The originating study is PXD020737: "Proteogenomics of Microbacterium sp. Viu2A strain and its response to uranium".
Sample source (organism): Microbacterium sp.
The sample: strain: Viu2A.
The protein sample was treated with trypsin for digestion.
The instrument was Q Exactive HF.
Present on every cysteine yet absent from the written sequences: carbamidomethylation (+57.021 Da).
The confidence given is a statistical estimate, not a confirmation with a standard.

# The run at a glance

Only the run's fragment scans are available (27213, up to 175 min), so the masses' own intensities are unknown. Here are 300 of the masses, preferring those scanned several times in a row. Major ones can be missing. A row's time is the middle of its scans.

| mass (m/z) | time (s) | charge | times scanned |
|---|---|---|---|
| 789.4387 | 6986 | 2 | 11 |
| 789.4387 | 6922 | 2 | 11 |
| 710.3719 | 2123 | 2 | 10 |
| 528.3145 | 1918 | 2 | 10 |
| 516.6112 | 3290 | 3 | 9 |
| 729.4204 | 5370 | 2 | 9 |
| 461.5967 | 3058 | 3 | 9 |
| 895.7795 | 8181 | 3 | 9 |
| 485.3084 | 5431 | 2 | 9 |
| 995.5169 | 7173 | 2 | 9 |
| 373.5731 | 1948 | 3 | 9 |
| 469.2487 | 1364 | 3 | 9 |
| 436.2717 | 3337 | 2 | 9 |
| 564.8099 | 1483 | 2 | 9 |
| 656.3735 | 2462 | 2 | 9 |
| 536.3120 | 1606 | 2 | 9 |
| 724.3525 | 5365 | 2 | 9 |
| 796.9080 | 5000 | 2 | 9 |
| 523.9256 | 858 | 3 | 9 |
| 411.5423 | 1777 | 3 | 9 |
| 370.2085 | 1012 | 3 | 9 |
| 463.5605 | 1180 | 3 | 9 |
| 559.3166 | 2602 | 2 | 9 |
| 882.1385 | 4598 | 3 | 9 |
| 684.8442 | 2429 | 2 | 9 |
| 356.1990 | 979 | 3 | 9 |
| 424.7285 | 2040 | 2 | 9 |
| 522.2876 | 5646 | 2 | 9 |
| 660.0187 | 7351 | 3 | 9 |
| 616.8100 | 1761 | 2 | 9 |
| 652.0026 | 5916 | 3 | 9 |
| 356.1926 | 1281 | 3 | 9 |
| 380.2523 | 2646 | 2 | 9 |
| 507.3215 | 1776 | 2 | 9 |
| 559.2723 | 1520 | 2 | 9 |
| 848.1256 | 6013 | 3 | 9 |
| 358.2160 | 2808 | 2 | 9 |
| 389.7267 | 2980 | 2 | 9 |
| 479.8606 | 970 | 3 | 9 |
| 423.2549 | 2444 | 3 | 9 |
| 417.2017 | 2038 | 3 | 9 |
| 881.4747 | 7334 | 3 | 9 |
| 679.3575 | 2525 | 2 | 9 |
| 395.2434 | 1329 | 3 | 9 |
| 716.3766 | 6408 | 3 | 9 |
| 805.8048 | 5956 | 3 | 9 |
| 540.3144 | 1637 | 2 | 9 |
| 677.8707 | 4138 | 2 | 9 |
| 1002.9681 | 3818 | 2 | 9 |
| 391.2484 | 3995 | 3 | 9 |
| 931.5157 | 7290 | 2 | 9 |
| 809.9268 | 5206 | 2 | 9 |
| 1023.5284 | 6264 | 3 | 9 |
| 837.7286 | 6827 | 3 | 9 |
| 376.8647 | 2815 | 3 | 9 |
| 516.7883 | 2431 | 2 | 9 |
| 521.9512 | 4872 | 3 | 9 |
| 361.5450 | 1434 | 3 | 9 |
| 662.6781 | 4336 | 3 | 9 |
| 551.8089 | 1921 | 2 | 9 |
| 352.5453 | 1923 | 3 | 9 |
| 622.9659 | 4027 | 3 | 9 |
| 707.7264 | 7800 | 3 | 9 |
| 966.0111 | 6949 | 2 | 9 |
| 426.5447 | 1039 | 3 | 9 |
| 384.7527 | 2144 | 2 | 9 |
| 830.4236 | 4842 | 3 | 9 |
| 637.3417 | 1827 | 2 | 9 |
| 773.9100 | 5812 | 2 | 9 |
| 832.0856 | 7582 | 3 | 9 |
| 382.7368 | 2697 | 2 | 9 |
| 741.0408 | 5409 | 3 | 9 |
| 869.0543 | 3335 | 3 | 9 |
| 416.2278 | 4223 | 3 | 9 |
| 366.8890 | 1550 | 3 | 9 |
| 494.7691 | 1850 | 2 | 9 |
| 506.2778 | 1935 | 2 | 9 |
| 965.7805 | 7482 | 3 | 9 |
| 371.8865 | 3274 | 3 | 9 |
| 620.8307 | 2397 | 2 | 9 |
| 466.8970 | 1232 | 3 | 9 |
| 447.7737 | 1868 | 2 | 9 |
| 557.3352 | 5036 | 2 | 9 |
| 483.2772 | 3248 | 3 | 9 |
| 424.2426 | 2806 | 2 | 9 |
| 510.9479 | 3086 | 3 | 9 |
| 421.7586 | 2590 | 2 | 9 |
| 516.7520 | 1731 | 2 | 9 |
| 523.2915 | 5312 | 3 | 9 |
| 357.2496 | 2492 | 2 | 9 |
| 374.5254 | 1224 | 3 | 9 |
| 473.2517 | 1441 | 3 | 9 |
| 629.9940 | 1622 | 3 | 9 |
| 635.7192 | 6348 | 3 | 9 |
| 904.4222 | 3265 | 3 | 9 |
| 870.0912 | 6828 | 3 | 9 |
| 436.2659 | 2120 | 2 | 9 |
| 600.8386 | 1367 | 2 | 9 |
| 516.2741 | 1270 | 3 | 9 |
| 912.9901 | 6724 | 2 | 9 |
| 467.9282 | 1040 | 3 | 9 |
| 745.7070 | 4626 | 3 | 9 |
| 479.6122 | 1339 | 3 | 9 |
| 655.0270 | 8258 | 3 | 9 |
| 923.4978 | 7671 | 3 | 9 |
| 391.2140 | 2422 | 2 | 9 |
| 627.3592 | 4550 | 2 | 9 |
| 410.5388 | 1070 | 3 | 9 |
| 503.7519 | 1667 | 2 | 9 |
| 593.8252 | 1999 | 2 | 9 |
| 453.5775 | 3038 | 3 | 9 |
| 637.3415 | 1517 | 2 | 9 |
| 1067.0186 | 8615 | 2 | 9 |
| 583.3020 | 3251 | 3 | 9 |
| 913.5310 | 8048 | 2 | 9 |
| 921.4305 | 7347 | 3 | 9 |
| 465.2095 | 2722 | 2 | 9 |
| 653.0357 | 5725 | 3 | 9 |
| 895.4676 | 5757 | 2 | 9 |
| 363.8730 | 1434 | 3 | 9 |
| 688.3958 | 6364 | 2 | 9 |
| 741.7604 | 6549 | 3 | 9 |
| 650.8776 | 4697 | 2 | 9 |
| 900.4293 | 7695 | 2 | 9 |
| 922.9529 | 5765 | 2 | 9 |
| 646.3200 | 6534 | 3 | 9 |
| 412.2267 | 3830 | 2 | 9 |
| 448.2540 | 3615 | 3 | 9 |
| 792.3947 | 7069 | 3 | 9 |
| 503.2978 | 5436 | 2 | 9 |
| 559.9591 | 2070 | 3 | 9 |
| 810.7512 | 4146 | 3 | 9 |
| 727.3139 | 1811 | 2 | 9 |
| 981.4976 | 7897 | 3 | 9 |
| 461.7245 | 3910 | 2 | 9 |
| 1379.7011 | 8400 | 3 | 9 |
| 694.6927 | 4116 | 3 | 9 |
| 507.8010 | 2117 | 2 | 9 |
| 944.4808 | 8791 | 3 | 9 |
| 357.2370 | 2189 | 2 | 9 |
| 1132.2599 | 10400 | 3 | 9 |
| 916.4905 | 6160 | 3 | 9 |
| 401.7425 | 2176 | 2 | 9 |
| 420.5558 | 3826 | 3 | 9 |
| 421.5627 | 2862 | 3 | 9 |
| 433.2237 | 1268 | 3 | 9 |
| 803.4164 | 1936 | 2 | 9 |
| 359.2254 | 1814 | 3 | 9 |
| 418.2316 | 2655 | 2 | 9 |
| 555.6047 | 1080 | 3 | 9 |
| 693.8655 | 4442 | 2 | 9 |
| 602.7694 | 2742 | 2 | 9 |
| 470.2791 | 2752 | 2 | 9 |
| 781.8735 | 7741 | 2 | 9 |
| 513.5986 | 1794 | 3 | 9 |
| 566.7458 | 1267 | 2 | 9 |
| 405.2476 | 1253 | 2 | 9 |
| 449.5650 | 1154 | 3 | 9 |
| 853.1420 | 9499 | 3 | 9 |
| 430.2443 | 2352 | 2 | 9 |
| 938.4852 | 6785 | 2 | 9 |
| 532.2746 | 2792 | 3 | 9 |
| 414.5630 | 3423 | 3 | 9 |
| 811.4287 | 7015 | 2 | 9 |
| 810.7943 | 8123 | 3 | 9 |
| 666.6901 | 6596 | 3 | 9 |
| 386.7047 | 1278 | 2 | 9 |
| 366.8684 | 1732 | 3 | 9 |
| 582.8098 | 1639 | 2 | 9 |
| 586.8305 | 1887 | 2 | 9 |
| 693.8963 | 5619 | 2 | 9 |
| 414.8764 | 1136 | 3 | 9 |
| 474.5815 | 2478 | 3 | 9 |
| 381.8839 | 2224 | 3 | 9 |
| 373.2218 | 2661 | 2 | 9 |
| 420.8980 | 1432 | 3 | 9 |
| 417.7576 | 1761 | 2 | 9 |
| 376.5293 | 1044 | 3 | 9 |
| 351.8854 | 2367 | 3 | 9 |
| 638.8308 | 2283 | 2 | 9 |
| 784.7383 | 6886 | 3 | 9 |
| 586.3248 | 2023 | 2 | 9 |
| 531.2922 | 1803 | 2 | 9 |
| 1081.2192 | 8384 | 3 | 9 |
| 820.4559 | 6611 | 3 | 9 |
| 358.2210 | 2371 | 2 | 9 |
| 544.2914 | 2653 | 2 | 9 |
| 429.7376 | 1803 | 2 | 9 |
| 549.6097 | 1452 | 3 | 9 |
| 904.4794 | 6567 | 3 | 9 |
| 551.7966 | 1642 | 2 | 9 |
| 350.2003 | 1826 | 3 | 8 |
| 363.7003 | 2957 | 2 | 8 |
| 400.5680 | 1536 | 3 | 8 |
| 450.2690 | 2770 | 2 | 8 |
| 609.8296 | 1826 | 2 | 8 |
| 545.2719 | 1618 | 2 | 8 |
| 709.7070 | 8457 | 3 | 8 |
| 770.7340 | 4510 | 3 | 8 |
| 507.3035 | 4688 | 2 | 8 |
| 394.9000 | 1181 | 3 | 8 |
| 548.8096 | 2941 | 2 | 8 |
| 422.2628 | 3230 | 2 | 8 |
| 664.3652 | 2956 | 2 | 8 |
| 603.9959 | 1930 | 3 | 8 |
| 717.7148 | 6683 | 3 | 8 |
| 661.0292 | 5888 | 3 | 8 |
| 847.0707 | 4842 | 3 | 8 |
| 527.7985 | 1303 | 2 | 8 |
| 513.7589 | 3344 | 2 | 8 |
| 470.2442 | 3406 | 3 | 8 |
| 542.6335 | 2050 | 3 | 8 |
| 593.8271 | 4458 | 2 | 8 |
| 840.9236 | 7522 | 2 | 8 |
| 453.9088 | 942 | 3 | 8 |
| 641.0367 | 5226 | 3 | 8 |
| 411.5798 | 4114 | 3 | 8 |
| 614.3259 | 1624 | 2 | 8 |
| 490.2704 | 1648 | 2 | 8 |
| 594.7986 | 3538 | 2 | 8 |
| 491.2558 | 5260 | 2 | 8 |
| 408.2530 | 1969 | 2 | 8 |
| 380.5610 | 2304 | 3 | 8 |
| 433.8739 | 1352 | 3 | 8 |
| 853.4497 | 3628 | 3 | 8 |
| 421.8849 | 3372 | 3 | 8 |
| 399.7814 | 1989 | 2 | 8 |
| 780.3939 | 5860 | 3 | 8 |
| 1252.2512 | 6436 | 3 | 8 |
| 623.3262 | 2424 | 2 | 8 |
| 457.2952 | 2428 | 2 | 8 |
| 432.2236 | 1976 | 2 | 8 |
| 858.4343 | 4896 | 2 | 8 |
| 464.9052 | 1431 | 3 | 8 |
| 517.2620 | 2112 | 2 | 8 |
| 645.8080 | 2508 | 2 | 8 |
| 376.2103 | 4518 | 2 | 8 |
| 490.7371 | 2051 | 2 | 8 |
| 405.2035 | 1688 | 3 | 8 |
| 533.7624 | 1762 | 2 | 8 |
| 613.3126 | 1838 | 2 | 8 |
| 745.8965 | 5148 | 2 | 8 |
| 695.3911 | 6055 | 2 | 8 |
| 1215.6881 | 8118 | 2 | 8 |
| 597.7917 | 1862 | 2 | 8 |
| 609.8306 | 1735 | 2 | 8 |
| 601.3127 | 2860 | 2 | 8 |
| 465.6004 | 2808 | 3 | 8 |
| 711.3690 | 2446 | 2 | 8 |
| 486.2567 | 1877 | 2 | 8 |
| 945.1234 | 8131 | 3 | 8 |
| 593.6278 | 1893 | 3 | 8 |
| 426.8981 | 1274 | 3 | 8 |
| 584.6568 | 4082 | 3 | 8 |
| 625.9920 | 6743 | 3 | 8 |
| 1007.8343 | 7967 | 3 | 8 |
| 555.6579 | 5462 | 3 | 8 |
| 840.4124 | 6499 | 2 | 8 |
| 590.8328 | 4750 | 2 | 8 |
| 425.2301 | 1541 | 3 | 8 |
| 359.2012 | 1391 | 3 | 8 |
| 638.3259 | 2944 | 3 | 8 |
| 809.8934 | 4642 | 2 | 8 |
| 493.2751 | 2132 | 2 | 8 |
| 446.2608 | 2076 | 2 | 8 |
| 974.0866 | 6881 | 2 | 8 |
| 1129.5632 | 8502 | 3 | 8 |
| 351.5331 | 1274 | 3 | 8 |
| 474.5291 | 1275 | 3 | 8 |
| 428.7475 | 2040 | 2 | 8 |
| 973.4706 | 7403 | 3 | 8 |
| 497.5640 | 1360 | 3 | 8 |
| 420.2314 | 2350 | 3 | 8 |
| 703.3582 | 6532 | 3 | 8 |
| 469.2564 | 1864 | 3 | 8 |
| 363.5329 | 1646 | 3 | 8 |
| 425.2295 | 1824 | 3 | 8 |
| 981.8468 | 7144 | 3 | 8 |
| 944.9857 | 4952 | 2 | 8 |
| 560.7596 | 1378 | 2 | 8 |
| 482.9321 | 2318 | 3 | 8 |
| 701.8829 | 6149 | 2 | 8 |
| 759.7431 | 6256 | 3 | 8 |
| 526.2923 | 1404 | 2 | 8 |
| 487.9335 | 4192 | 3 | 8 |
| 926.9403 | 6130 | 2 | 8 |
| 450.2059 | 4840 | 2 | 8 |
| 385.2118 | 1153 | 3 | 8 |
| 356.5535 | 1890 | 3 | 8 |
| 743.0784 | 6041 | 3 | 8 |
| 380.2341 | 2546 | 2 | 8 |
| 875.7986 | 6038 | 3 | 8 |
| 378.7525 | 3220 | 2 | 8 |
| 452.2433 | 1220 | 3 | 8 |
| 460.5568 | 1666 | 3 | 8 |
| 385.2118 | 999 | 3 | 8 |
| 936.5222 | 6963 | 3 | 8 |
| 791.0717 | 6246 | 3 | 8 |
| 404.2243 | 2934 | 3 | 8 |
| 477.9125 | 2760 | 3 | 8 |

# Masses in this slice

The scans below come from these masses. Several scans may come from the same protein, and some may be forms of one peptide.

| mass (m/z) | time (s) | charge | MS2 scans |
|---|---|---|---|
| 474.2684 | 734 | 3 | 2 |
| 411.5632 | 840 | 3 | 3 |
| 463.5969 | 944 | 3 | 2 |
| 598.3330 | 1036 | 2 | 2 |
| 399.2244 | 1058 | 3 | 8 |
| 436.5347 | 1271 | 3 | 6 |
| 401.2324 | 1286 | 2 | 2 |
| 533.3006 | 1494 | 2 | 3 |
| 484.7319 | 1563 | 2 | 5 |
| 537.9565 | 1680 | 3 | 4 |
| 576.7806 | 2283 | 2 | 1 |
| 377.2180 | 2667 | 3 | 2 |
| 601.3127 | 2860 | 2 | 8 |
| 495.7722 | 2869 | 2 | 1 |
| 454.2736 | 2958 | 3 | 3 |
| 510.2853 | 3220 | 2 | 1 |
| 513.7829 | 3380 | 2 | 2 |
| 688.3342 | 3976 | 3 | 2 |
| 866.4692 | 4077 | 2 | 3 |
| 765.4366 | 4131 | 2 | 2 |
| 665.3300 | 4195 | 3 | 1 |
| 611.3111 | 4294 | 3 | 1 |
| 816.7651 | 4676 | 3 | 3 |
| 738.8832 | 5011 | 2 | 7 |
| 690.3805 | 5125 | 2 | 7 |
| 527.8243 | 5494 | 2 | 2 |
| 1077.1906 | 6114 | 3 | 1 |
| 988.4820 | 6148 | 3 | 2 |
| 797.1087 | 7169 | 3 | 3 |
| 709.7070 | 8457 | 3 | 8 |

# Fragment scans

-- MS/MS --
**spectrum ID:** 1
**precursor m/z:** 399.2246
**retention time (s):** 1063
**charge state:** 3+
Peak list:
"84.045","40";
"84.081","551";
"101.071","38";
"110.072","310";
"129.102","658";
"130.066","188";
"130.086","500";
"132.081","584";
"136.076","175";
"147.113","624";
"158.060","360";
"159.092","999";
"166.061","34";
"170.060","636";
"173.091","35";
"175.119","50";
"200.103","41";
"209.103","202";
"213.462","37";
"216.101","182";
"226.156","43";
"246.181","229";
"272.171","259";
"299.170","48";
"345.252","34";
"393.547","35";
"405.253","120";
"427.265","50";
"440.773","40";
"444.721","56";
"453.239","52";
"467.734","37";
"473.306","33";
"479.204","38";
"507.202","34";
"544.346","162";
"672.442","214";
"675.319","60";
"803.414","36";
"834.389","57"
First choice: WEAHKAQVVK, probability 99%
Assigned peaks:
y1	147.113
y2	246.181
y3	345.252
y4	473.306
y5	544.346
y6	672.442
y7²⁺	405.253
y8²⁺	440.773
y1-H2O	129.102
y1-NH3	130.086
b7-NH3	834.389
prec-NH3³⁺	393.547
int(AQ)	200.103
int(AH)	209.103
int(AQV)	299.170
int(KAQV)	427.265
imm(E-H2O)	84.045
imm(K-NH3)	84.081
imm(Q)	101.071
imm(H)	110.072
imm(W)	159.092

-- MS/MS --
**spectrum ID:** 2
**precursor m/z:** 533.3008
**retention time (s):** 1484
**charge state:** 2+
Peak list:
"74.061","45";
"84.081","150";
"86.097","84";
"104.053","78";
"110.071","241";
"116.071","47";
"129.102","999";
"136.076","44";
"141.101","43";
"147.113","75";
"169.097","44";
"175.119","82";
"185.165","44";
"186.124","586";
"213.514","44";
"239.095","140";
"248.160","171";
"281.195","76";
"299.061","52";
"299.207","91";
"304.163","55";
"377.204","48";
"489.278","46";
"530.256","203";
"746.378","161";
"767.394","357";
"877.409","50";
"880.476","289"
First choice: GKIGAYVETK, probability 99%
Assigned peaks:
y1	147.113
y2	248.160
y3	377.204
y7	767.394
y8	880.476
b2	186.124
b3	299.207
y1-H2O	129.102
b2-NH3	169.097
b3-H2O	281.195
imm(T)	74.061
imm(K-NH3)	84.081
imm(L/I)	86.097
imm(Y)	136.076

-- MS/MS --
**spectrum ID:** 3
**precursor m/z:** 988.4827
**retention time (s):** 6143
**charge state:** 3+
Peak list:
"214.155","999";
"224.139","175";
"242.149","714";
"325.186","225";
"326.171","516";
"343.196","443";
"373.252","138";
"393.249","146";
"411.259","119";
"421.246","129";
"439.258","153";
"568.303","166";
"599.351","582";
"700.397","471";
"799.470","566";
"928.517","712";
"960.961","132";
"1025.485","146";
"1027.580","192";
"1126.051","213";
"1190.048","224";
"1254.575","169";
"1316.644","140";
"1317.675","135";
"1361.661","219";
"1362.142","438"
First choice: QLTLEESLEFARDDECVEVTPEVVR, probability 99%
Assigned peaks:
y3	373.252
y5	599.351
y6	700.397
y7	799.470
y8	928.517
y9	1027.580
y11	1316.644
y16²⁺	960.961
y17²⁺	1025.485
y20²⁺	1190.048
y21²⁺	1254.575
y23²⁺	1361.661
b2	242.149
b3	343.196
b2-H2O	224.139
b3-H2O	325.186
b3-NH3	326.171
b4-NH3	439.258
b5-NH3	568.303
a2	214.155

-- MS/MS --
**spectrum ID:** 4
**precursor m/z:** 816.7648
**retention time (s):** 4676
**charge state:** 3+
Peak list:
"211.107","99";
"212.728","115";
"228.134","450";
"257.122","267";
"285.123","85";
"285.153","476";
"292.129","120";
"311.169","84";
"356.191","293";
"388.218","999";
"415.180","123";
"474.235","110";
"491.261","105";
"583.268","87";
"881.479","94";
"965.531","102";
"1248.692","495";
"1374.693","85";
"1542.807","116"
First choice: VQGAYPAPTTDVPVHAELTIPGSK, probability 90%
Assigned peaks:
y4	388.218
y12	1248.692
y17²⁺	881.479
y19²⁺	965.531
b2	228.134
b3	285.153
b4	356.191
b2-NH3	211.107
int(QGA)	257.122
int(GAY)	292.129
int(PTTD)	415.180
int(PAPTTD)	583.268

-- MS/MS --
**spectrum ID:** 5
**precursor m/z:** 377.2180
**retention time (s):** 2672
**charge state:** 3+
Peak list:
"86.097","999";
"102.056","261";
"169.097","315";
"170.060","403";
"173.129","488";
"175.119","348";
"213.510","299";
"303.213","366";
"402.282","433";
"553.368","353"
First choice: TTERELPKR, probability 85%
Assigned peaks:
y1	175.119
y2	303.213
imm(L/I)	86.097
imm(E)	102.056

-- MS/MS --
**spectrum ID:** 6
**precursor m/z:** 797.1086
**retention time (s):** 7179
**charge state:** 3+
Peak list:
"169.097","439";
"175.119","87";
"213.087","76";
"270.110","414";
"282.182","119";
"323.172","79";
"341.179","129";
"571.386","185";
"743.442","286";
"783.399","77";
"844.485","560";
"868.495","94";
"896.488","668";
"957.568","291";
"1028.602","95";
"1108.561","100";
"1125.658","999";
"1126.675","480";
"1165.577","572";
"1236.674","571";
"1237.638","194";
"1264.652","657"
First choice: [+42.0106]-TTPVRDALPDGVPALTGDVLAIR, probability 99%
Assigned peaks:
y1	175.119
y5	571.386
y7	743.442
y8	844.485
y9	957.568
y10	1028.602
y11	1125.658
b7	783.399
b8	896.488
b10	1108.561
b11	1165.577
b12	1264.652
int(PA)	169.097
int(PD)	213.087
int(PDG)	270.110
int(ALP)	282.182

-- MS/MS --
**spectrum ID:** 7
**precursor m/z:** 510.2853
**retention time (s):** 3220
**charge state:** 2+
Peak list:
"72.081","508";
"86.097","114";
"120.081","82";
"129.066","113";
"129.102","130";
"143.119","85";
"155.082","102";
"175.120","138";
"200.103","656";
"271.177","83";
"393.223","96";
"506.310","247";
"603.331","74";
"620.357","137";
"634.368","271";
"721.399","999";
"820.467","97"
First choice: AGAVSQLAFR, probability 99%
Assigned peaks:
y1	175.120
y3	393.223
y4	506.310
y5	634.368
y6	721.399
y7	820.467
b2	129.066
b3	200.103
imm(V)	72.081
imm(L/I)	86.097
imm(F)	120.081

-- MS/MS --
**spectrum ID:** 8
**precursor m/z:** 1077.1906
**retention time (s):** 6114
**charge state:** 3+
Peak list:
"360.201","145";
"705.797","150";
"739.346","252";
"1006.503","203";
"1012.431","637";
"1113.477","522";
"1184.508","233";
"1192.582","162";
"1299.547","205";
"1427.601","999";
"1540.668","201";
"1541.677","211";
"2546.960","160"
First choice: GALQGQGAHSVWIGDVLIGADATGTDSYEANR, probability 90%
Assigned peaks:
y3	360.201
y6	739.346
y9	1012.431
y10	1113.477
y11	1184.508
y12	1299.547
y14	1427.601
y15	1540.668
b11	1006.503
b12	1192.582
y14-NH3²⁺	705.797
y15 isotope	1541.677

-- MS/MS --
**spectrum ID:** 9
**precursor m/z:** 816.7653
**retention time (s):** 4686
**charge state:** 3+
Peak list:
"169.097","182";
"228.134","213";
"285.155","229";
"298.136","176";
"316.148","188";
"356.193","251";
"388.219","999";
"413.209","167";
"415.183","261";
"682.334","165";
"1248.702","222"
Same precursor as scan 4 and at about the same time. Shared peaks include scan 4's b2, b3, b4, y4 and y12.
First choice: VQGAYPAPTTDVPVHAELTIPGSK, probability 60%
Assigned peaks:
y4	388.219
y12	1248.702
b2	228.134
b3	285.155
b4	356.193
int(PA)	169.097
int(TDV)	316.148
int(PTTD)	415.183

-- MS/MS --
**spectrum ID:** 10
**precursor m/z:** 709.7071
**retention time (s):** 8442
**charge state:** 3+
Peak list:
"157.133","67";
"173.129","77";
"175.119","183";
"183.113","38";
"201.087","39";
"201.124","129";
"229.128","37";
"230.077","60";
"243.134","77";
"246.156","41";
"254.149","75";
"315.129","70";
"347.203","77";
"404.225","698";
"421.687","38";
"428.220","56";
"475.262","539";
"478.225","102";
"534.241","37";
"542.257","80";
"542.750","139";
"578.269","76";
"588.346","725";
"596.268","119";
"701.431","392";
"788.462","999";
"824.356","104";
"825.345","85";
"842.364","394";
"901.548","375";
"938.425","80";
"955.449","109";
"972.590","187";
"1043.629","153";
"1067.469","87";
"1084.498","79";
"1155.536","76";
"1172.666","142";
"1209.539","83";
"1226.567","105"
First choice: QADLNANDIEAAISIIAGTAR, probability 99%
Assigned peaks:
y1	175.119
y2	246.156
y3	347.203
y4	404.225
y5	475.262
y6	588.346
y7	701.431
y8	788.462
y9	901.548
y10	972.590
y11	1043.629
y12	1172.666
b3	315.129
b5	542.257
b8	842.364
b9	955.449
b10	1084.498
b11	1155.536
b12	1226.567
y2-NH3	229.128
b6-NH3	596.268
b8-H2O	824.356
b8-NH3	825.345
b9-NH3	938.425
b10-NH3	1067.469
b12-NH3	1209.539
int(IS-CO)	173.129
int(IS-H2O)	183.113
int(EA)	201.087
int(IS)	201.124
int(ND)	230.077
int(IE)	243.134

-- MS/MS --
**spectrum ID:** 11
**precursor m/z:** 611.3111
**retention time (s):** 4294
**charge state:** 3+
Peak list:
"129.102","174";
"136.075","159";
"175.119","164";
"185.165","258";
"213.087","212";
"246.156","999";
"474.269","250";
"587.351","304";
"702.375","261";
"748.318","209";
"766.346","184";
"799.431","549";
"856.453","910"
First choice: SKGGDGYTPLGPDLIDAR, probability 90%
Assigned peaks:
y1	175.119
y2	246.156
y4	474.269
y5	587.351
y6	702.375
y7	799.431
y8	856.453
int(PD)	213.087
imm(Y)	136.075

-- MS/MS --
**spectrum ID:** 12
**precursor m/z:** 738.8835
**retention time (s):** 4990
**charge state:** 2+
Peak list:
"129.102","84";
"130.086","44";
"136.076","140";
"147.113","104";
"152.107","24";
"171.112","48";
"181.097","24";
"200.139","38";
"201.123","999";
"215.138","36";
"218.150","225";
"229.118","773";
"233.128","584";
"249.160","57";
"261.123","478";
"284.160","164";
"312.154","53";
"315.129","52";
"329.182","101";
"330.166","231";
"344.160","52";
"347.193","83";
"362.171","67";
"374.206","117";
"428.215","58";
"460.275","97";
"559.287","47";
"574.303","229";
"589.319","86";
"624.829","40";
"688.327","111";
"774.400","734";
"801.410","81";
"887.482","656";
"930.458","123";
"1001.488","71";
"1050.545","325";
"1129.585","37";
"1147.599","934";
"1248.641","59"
First choice: DLTPYLGQEIEAK, probability 99%
Assigned peaks:
y1	147.113
y2	218.150
y3	347.193
y4	460.275
y5	589.319
y7	774.400
y8	887.482
y9	1050.545
y10	1147.599
y10²⁺	574.303
y11	1248.641
y11²⁺	624.829
b2	229.118
b3	330.166
y1-H2O	129.102
y1-NH3	130.086
y2-H2O	200.139
y3-H2O	329.182
y10-H2O	1129.585
b3-H2O	312.154
a2	201.123
int(LG)	171.112
int(LT)	215.138
int(PY-CO)	233.128
int(PY)	261.123
int(GQE)	315.129
int(TPY-H2O)	344.160
int(TPY)	362.171
int(PYL)	374.206
int(LGQE)	428.215
int(PYLGQ)	559.287
int(PYLGQE)	688.327
imm(Y)	136.076

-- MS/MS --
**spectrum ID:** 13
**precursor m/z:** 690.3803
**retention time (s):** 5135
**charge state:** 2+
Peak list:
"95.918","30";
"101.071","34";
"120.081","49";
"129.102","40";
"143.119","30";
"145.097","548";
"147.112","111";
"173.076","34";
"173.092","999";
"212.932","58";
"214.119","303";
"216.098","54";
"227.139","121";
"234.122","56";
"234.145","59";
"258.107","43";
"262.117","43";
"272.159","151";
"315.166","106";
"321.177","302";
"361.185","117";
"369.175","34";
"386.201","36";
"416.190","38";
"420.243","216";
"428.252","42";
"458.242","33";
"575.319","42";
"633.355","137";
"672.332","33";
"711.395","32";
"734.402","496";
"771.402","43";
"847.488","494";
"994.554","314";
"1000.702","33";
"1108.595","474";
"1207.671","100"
First choice: TAVNFLTNVVSSK, probability 99%
Assigned peaks:
y1	147.112
y2	234.145
y3	321.177
y4	420.243
y6	633.355
y7	734.402
y8	847.488
y9	994.554
y10	1108.595
y11	1207.671
b2	173.092
b3	272.159
b4	386.201
y1-H2O	129.102
b4-NH3	369.175
a2	145.097
int(VN)	214.119
int(TN)	216.098
int(NF-CO)	234.122
int(NF)	262.117
int(TNV)	315.166
int(VNF)	361.185
int(LTNV)	428.252
imm(F)	120.081

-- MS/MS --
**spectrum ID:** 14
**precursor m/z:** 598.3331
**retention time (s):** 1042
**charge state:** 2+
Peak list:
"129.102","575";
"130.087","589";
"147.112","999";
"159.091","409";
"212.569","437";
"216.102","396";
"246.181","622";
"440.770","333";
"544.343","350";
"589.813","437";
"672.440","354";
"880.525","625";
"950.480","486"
The same neutral mass as scan 1, at another charge and at about the same time. Shared peaks include that scan's y1, y2, y5, y6 and y8²⁺.
First choice: WEAHKAQVVK, probability 99%
Assigned peaks:
y1	147.112
y2	246.181
y5	544.343
y6	672.440
y8	880.525
y8²⁺	440.770
b8	950.480
y1-H2O	129.102
y1-NH3	130.087
prec-NH3²⁺	589.813
imm(W)	159.091

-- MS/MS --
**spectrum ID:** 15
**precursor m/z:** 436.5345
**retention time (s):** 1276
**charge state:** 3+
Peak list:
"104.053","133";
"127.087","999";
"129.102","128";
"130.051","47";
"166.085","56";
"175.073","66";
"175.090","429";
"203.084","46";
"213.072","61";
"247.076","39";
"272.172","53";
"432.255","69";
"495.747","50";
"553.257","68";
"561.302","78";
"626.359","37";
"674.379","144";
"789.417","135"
First choice: AMDSNDLEREK, probability 99%
Assigned peaks:
y3	432.255
y4	561.302
y5	674.379
y6	789.417
y8²⁺	495.747
y9²⁺	553.257
b2	203.084
y1-H2O	129.102
a2	175.090
int(MD)	247.076
imm(M)	104.053

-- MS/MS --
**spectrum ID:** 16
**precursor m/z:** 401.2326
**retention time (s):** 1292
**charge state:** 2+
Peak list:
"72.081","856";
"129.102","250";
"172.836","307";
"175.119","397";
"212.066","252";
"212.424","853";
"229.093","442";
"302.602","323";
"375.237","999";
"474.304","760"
First choice: NNVVLSR, probability 99%
Assigned peaks:
y1	175.119
y3	375.237
y4	474.304
b2	229.093
b2-NH3	212.066
imm(V)	72.081

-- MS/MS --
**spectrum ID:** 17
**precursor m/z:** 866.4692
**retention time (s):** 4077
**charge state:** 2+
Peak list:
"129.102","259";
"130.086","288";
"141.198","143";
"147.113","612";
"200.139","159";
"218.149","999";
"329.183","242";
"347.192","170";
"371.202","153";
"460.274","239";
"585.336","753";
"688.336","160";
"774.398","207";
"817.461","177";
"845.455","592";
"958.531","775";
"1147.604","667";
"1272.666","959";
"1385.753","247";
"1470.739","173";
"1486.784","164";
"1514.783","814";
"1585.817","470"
Compared with scan 12, this peptide measures about 255.17 Da heavier. Shared peaks include scan 12's y1, y2, y3, y4, y7 and y10. Shifted by that mass: scan 12's b3 to 585.336 (b5 here).
First choice: VRDLTPYLGQEIEAK, probability 99%
Assigned peaks:
y1	147.113
y2	218.149
y3	347.192
y4	460.274
y7	774.398
y10	1147.604
b3	371.202
b5	585.336
b7	845.455
b8	958.531
b11	1272.666
b12	1385.753
b13	1514.783
b14	1585.817
y1-H2O	129.102
y1-NH3	130.086
y2-H2O	200.139
y3-H2O	329.183
a7	817.461
a13	1486.784

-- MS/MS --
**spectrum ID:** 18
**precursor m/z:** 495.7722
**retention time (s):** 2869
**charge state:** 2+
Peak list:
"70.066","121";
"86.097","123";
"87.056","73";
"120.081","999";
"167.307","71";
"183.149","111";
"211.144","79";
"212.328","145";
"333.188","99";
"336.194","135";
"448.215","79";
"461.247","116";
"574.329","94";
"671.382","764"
First choice: ATFPLQASR, probability 99%
Assigned peaks:
y3	333.188
y4	461.247
y5	574.329
y6	671.382
y6²⁺	336.194
int(PL-CO)	183.149
int(PL)	211.144
imm(P)	70.066
imm(L/I)	86.097
imm(F)	120.081

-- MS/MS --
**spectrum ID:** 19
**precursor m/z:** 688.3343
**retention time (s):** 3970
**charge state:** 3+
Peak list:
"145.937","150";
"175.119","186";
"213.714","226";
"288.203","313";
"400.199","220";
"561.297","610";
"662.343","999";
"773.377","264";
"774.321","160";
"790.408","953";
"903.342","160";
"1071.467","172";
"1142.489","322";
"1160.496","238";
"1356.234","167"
First choice: VYHVCDEVSAIQTGSEIR, probability 90%
Assigned peaks:
y1	175.119
y2	288.203
y5	561.297
y6	662.343
y7	790.408
b3	400.199
b6	774.321
b10	1160.496
y7-NH3	773.377
b9-H2O	1071.467
b10-H2O	1142.489

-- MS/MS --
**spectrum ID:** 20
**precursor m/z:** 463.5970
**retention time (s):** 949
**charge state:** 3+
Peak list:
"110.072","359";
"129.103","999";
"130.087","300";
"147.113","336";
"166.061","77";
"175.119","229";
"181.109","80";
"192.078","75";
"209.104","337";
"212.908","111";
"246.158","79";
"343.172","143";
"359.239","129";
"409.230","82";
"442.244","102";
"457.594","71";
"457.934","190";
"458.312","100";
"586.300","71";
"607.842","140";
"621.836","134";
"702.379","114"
First choice: RGEVSGAGRKPFK, probability 90%
Assigned peaks:
y1	147.113
b3	343.172
b4	442.244
b6	586.300
b12²⁺	621.836
y1-H2O	129.103
y1-NH3	130.087
y12-H2O²⁺	607.842
prec-H2O³⁺	457.594

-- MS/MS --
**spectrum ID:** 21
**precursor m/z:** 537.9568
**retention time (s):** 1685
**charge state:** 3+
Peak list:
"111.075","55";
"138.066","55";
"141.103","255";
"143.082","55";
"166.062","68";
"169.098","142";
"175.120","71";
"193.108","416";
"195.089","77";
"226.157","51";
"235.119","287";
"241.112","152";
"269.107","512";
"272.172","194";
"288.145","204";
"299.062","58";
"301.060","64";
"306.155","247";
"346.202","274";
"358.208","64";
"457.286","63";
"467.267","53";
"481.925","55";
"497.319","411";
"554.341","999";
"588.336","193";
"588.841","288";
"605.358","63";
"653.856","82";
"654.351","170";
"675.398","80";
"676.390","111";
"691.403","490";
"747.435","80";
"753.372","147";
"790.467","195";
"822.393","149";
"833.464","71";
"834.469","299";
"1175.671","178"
First choice: APHMTGGGIVHGPKPR, probability 99%
Assigned peaks:
y1	175.120
y2	272.172
y4	497.319
y5	554.341
y6	691.403
y6²⁺	346.202
y7	790.467
y12	1175.671
y12²⁺	588.336
y13²⁺	653.856
y14³⁺	481.925
b2	169.098
b3	306.155
b9	822.393
b3-H2O	288.145
a2	141.103
int(HG)	195.089
int(PK)	226.157
int(PH)	235.119
int(HM-CO)	241.112
int(HM)	269.107

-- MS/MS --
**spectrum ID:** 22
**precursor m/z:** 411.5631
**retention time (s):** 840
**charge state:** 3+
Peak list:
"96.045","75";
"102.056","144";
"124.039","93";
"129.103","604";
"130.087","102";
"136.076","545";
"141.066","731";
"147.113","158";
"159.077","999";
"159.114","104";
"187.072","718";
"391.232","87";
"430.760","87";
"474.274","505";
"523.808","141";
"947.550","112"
First choice: GEVSGAGRKPFK, probability 90%
Assigned peaks:
y1	147.113
y3	391.232
y8²⁺	430.760
y9	947.550
y9²⁺	474.274
y10²⁺	523.808
b2	187.072
y1-H2O	129.103
y1-NH3	130.087
a2	159.077
imm(E)	102.056

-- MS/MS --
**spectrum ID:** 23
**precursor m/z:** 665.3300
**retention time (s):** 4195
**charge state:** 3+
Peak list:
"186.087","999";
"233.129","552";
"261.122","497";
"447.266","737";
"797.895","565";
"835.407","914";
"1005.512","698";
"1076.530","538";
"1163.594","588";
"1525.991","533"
First choice: ANNTPYGLSAGIWSDKGSR, probability 90%
Assigned peaks:
y4	447.266
y7	835.407
y9	1005.512
y11	1163.594
b2	186.087
int(PY-CO)	233.129
int(PY)	261.122

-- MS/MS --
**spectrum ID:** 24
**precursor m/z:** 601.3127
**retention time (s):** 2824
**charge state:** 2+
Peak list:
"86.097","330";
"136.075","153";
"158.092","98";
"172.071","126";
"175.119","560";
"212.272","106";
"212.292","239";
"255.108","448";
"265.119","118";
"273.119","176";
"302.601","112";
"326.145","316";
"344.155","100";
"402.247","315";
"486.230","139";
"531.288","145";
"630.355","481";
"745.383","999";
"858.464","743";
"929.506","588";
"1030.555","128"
First choice: NGTAIDVEGAVR, probability 99%
Assigned peaks:
y1	175.119
y4	402.247
y5	531.288
y6	630.355
y7	745.383
y8	858.464
y9	929.506
y10	1030.555
b2	172.071
b3	273.119
b4	344.155
y1-NH3	158.092
b3-H2O	255.108
b4-H2O	326.145
imm(L/I)	86.097

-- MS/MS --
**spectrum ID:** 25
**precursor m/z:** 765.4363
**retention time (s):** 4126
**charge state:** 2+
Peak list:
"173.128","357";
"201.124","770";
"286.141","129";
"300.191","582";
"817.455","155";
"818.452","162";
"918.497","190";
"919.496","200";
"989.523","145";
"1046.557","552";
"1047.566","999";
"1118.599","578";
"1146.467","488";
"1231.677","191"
First choice: TVVLAGATSAAGLATAR, probability 90%
Assigned peaks:
y9	817.455
y10	918.497
y11	989.523
y12	1046.557
b2	201.124
b3	300.191
a2	173.128
y9 isotope	818.452
y10 isotope	919.496

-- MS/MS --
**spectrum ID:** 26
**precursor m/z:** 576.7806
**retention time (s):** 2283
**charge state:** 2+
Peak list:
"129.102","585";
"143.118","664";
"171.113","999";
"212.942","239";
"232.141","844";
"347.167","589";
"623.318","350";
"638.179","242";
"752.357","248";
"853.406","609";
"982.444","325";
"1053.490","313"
First choice: VAETEYIDGR, probability 50%; VAETEYLDGR, probability 50%
I/L variants: identical fragment masses.
Assigned peaks for the first candidate:
y2	232.141
y3	347.167
y5	623.318
y6	752.357
y7	853.406
y8	982.444
y9	1053.490
b2	171.113
a2	143.118

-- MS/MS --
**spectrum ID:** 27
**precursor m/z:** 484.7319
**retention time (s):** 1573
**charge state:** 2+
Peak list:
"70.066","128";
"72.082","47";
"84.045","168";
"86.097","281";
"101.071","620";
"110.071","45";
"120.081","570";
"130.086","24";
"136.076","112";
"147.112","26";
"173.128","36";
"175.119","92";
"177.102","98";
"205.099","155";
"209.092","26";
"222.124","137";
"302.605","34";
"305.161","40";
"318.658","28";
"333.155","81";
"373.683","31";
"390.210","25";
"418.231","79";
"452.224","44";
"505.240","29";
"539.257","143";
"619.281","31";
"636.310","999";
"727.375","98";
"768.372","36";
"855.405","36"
First choice: FGQPSGGYR, probability 99%
Assigned peaks:
y1	175.119
y4	452.224
y5	539.257
y6	636.310
y6²⁺	318.658
b2	205.099
b3	333.155
y6-NH3	619.281
y7-H2O²⁺	373.683
a2	177.102
a3	305.161
imm(P)	70.066
imm(Q-NH3)	84.045
imm(Q)	101.071
imm(F)	120.081
imm(Y)	136.076

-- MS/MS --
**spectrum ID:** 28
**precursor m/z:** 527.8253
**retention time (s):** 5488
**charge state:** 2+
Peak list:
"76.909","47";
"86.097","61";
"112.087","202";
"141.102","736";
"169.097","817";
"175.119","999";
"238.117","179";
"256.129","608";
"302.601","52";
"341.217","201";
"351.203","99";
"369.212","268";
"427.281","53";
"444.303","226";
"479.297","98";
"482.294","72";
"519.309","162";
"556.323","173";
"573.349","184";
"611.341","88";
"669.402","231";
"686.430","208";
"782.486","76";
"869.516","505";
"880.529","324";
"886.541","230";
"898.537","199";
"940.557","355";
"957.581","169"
First choice: PASLIELRR, probability 99%
Assigned peaks:
y1	175.119
y3	444.303
y4	573.349
y5	686.430
y7	886.541
y8	957.581
y8²⁺	479.297
b2	169.097
b3	256.129
b4	369.212
b5	482.294
b6	611.341
b8	880.529
y3-NH3	427.281
y4-NH3	556.323
y5-NH3	669.402
y6-NH3	782.486
y7-NH3	869.516
y8-NH3	940.557
b3-H2O	238.117
b4-H2O	351.203
a2	141.102
a4	341.217
prec-NH3²⁺	519.309
imm(L/I)	86.097
imm(R-NH3)	112.087

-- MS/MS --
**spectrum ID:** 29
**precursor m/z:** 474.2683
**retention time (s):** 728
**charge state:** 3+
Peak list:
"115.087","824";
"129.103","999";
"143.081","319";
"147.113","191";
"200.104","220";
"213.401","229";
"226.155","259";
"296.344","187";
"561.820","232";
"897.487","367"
First choice: AAGVPKGSATPHTVK, probability 90%
Assigned peaks:
y1	147.113
y9	897.487
y11²⁺	561.820
b2	143.081
b3	200.104
y1-H2O	129.103
a2	115.087
int(PK)	226.155

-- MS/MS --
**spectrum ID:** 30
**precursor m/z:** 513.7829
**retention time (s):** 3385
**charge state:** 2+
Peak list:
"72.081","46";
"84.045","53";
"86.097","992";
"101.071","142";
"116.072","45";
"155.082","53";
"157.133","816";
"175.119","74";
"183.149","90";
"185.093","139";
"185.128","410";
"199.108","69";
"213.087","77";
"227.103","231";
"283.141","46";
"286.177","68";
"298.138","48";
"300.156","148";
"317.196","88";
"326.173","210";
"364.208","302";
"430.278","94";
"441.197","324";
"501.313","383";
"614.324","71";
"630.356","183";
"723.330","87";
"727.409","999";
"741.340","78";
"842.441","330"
First choice: ALDPEALAAR, probability 99%
Assigned peaks:
y1	175.119
y3	317.196
y4	430.278
y5	501.313
y6	630.356
y7	727.409
y7²⁺	364.208
y8	842.441
b2	185.128
b3	300.156
a2	157.133
int(DP-CO)	185.093
int(PE-CO)	199.108
int(DP)	213.087
int(PE)	227.103
int(PEA)	298.138
int(LDP)	326.173
imm(E-H2O)	84.045
imm(L/I)	86.097

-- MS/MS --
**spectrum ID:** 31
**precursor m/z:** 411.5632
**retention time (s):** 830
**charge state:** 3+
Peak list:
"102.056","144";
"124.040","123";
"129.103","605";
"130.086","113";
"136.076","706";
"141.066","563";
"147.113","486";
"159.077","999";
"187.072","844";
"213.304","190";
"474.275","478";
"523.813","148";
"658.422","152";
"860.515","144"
The same precursor as scan 22 and at about the same time. Recurring here: that scan's b2, y1, y9²⁺ and y10²⁺.
First choice: GEVSGAGRKPFK, probability 90%
Assigned peaks:
y1	147.113
y8	860.515
y9²⁺	474.275
y10²⁺	523.813
b2	187.072
y1-H2O	129.103
y1-NH3	130.086
a2	159.077
imm(E)	102.056

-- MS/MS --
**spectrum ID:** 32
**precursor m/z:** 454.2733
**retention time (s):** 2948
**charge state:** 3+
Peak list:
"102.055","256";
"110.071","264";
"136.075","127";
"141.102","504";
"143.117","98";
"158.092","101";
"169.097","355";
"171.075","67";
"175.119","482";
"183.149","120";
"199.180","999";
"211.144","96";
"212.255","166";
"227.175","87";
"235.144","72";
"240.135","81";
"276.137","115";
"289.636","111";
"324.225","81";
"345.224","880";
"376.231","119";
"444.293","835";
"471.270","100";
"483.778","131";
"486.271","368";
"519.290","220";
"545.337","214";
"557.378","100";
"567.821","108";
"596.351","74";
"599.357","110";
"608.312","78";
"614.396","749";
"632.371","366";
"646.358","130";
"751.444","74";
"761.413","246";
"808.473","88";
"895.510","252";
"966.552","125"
First choice: LLPAASGHGIVVAR, probability 99%
Assigned peaks:
y1	175.119
y3	345.224
y4	444.293
y5	557.378
y6	614.396
y7	751.444
y7²⁺	376.231
y8	808.473
y9	895.510
y10	966.552
y10²⁺	483.778
y11²⁺	519.290
y12²⁺	567.821
b2	227.175
b3	324.225
y1-NH3	158.092
a2	199.180
int(PA-CO)	141.102
int(PA)	169.097
int(LP-CO)	183.149
int(LP)	211.144
int(PAA)	240.135
imm(H)	110.071
Likely also present: M[+15.9949]KPIIESTVGIR/3 at m/z 453.93, with b2 276.137, b4 486.271, y5 545.337, b5 599.357, y6 632.371, y7 761.413

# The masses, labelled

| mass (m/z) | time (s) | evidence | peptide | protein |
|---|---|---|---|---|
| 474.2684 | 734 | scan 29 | AAGVPKGSATPHTVK | rplK |
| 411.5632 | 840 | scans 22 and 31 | GEVSGAGRKPFK | rplD |
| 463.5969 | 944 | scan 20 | RGEVSGAGRKPFK | rplD |
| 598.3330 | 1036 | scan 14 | WEAHKAQVVK | rpsA |
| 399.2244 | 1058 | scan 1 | WEAHKAQVVK | rpsA |
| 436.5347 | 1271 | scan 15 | AMDSNDLEREK | typA |
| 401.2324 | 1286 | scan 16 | NNVVLSR | rpsA |
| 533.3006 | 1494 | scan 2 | GKIGAYVETK | glmU |
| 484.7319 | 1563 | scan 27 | FGQPSGGYR | DnaJ domain-containing protein (A0ACD4B5J1) |
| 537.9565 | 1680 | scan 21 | APHMTGGGIVHGPKPR | rplD |
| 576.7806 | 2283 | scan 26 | VAETEYIDGR (I or L uncertain) | Glutamate synthase subunit beta (A0ACD4BB32) |
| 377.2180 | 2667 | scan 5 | TTERELPKR | a variant or close relative of Glutamate synthase subunit beta (A0ACD4BB32) |
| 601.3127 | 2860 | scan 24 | NGTAIDVEGAVR | carB |
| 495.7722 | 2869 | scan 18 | ATFPLQASR | Glycosyl/glycerophosphate transferase (A0A4Y4B5B2) |
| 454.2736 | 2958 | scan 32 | LLPAASGHGIVVAR | guaB1 |
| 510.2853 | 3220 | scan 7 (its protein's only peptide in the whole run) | AGAVSQLAFR | Sigma-70 family RNA polymerase sigma factor (A0AAD3ZYE7) (rests on one peptide) |
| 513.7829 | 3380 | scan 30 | ALDPEALAAR | SDR family oxidoreductase (A0AAD3X320) |
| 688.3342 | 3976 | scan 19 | VYHVCDEVSAIQTGSEIR | Uncharacterized protein (A0A4Y4B6C6) |
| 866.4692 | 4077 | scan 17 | VRDLTPYLGQEIEAK | rpsA |
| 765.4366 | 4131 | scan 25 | TVVLAGATSAAGLATAR | SDR family oxidoreductase (A0AAD3X320) |
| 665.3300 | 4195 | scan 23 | ANNTPYGLSAGIWSDKGSR | Aldehyde dehydrogenase family protein (A0ACD4BA85) |
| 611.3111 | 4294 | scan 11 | SKGGDGYTPLGPDLIDAR | Fumarylacetoacetate hydrolase family protein (A0AAJ5VD74) |
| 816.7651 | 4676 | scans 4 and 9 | VQGAYPAPTTDVPVHAELTIPGSK | aroA |
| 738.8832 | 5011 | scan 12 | DLTPYLGQEIEAK | rpsA |
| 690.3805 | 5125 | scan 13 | TAVNFLTNVVSSK | rplD |
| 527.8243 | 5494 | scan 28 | PASLIELRR | rpsA |
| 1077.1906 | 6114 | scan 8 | GALQGQGAHSVWIGDVLIGADATGTDSYEANR | sufD |
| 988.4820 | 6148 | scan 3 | QLTLEESLEFARDDECVEVTPEVVR | typA |
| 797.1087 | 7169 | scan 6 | [+42.0106]-TTPVRDALPDGVPALTGDVLAIR | murA |
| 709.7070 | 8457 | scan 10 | QADLNANDIEAAISIIAGTAR | rplK |

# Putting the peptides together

- Scans 1, 12, 14, 16, 17 and 28: 5 peptides of 30S ribosomal protein S1 (rpsA, A0ACD4B9M4, Microbacterium maritypicum). These scans cover residues 151-174, 183-189 and 430-439 of its 484 residues.
- Scans 3 and 15: 2 peptides of Translational GTPase TypA (typA, A0ACD4B2Q7, Microbacterium maritypicum). These scans cover residues 46-56 and 588-612 of its 637 residues.
- Scans 5 and 26: 2 peptides of Glutamate synthase subunit beta (NMQ05_08940, A0ACD4BB32, Microbacterium maritypicum) or of its close relatives.
- Scans 10 and 29: 2 peptides of 50S ribosomal protein L11 (rplK, A0ACD4B4N3, Microbacterium maritypicum). These scans cover residues 84-98 and 115-135 of its 143 residues.
- Scans 13, 20, 21, 22 and 31: 4 peptides of Large ribosomal subunit protein uL4 (rplD, A0A4Y4B138, Microbacterium maritypicum). These scans cover residues 58-70, 84-99 and 143-155 of its 220 residues.
- Scans 25 and 30: 2 peptides of SDR family oxidoreductase (F6W70_02640, A0AAD3X320, Microbacterium maritypicum). These scans cover residues 13-29 and 190-199 of its 219 residues.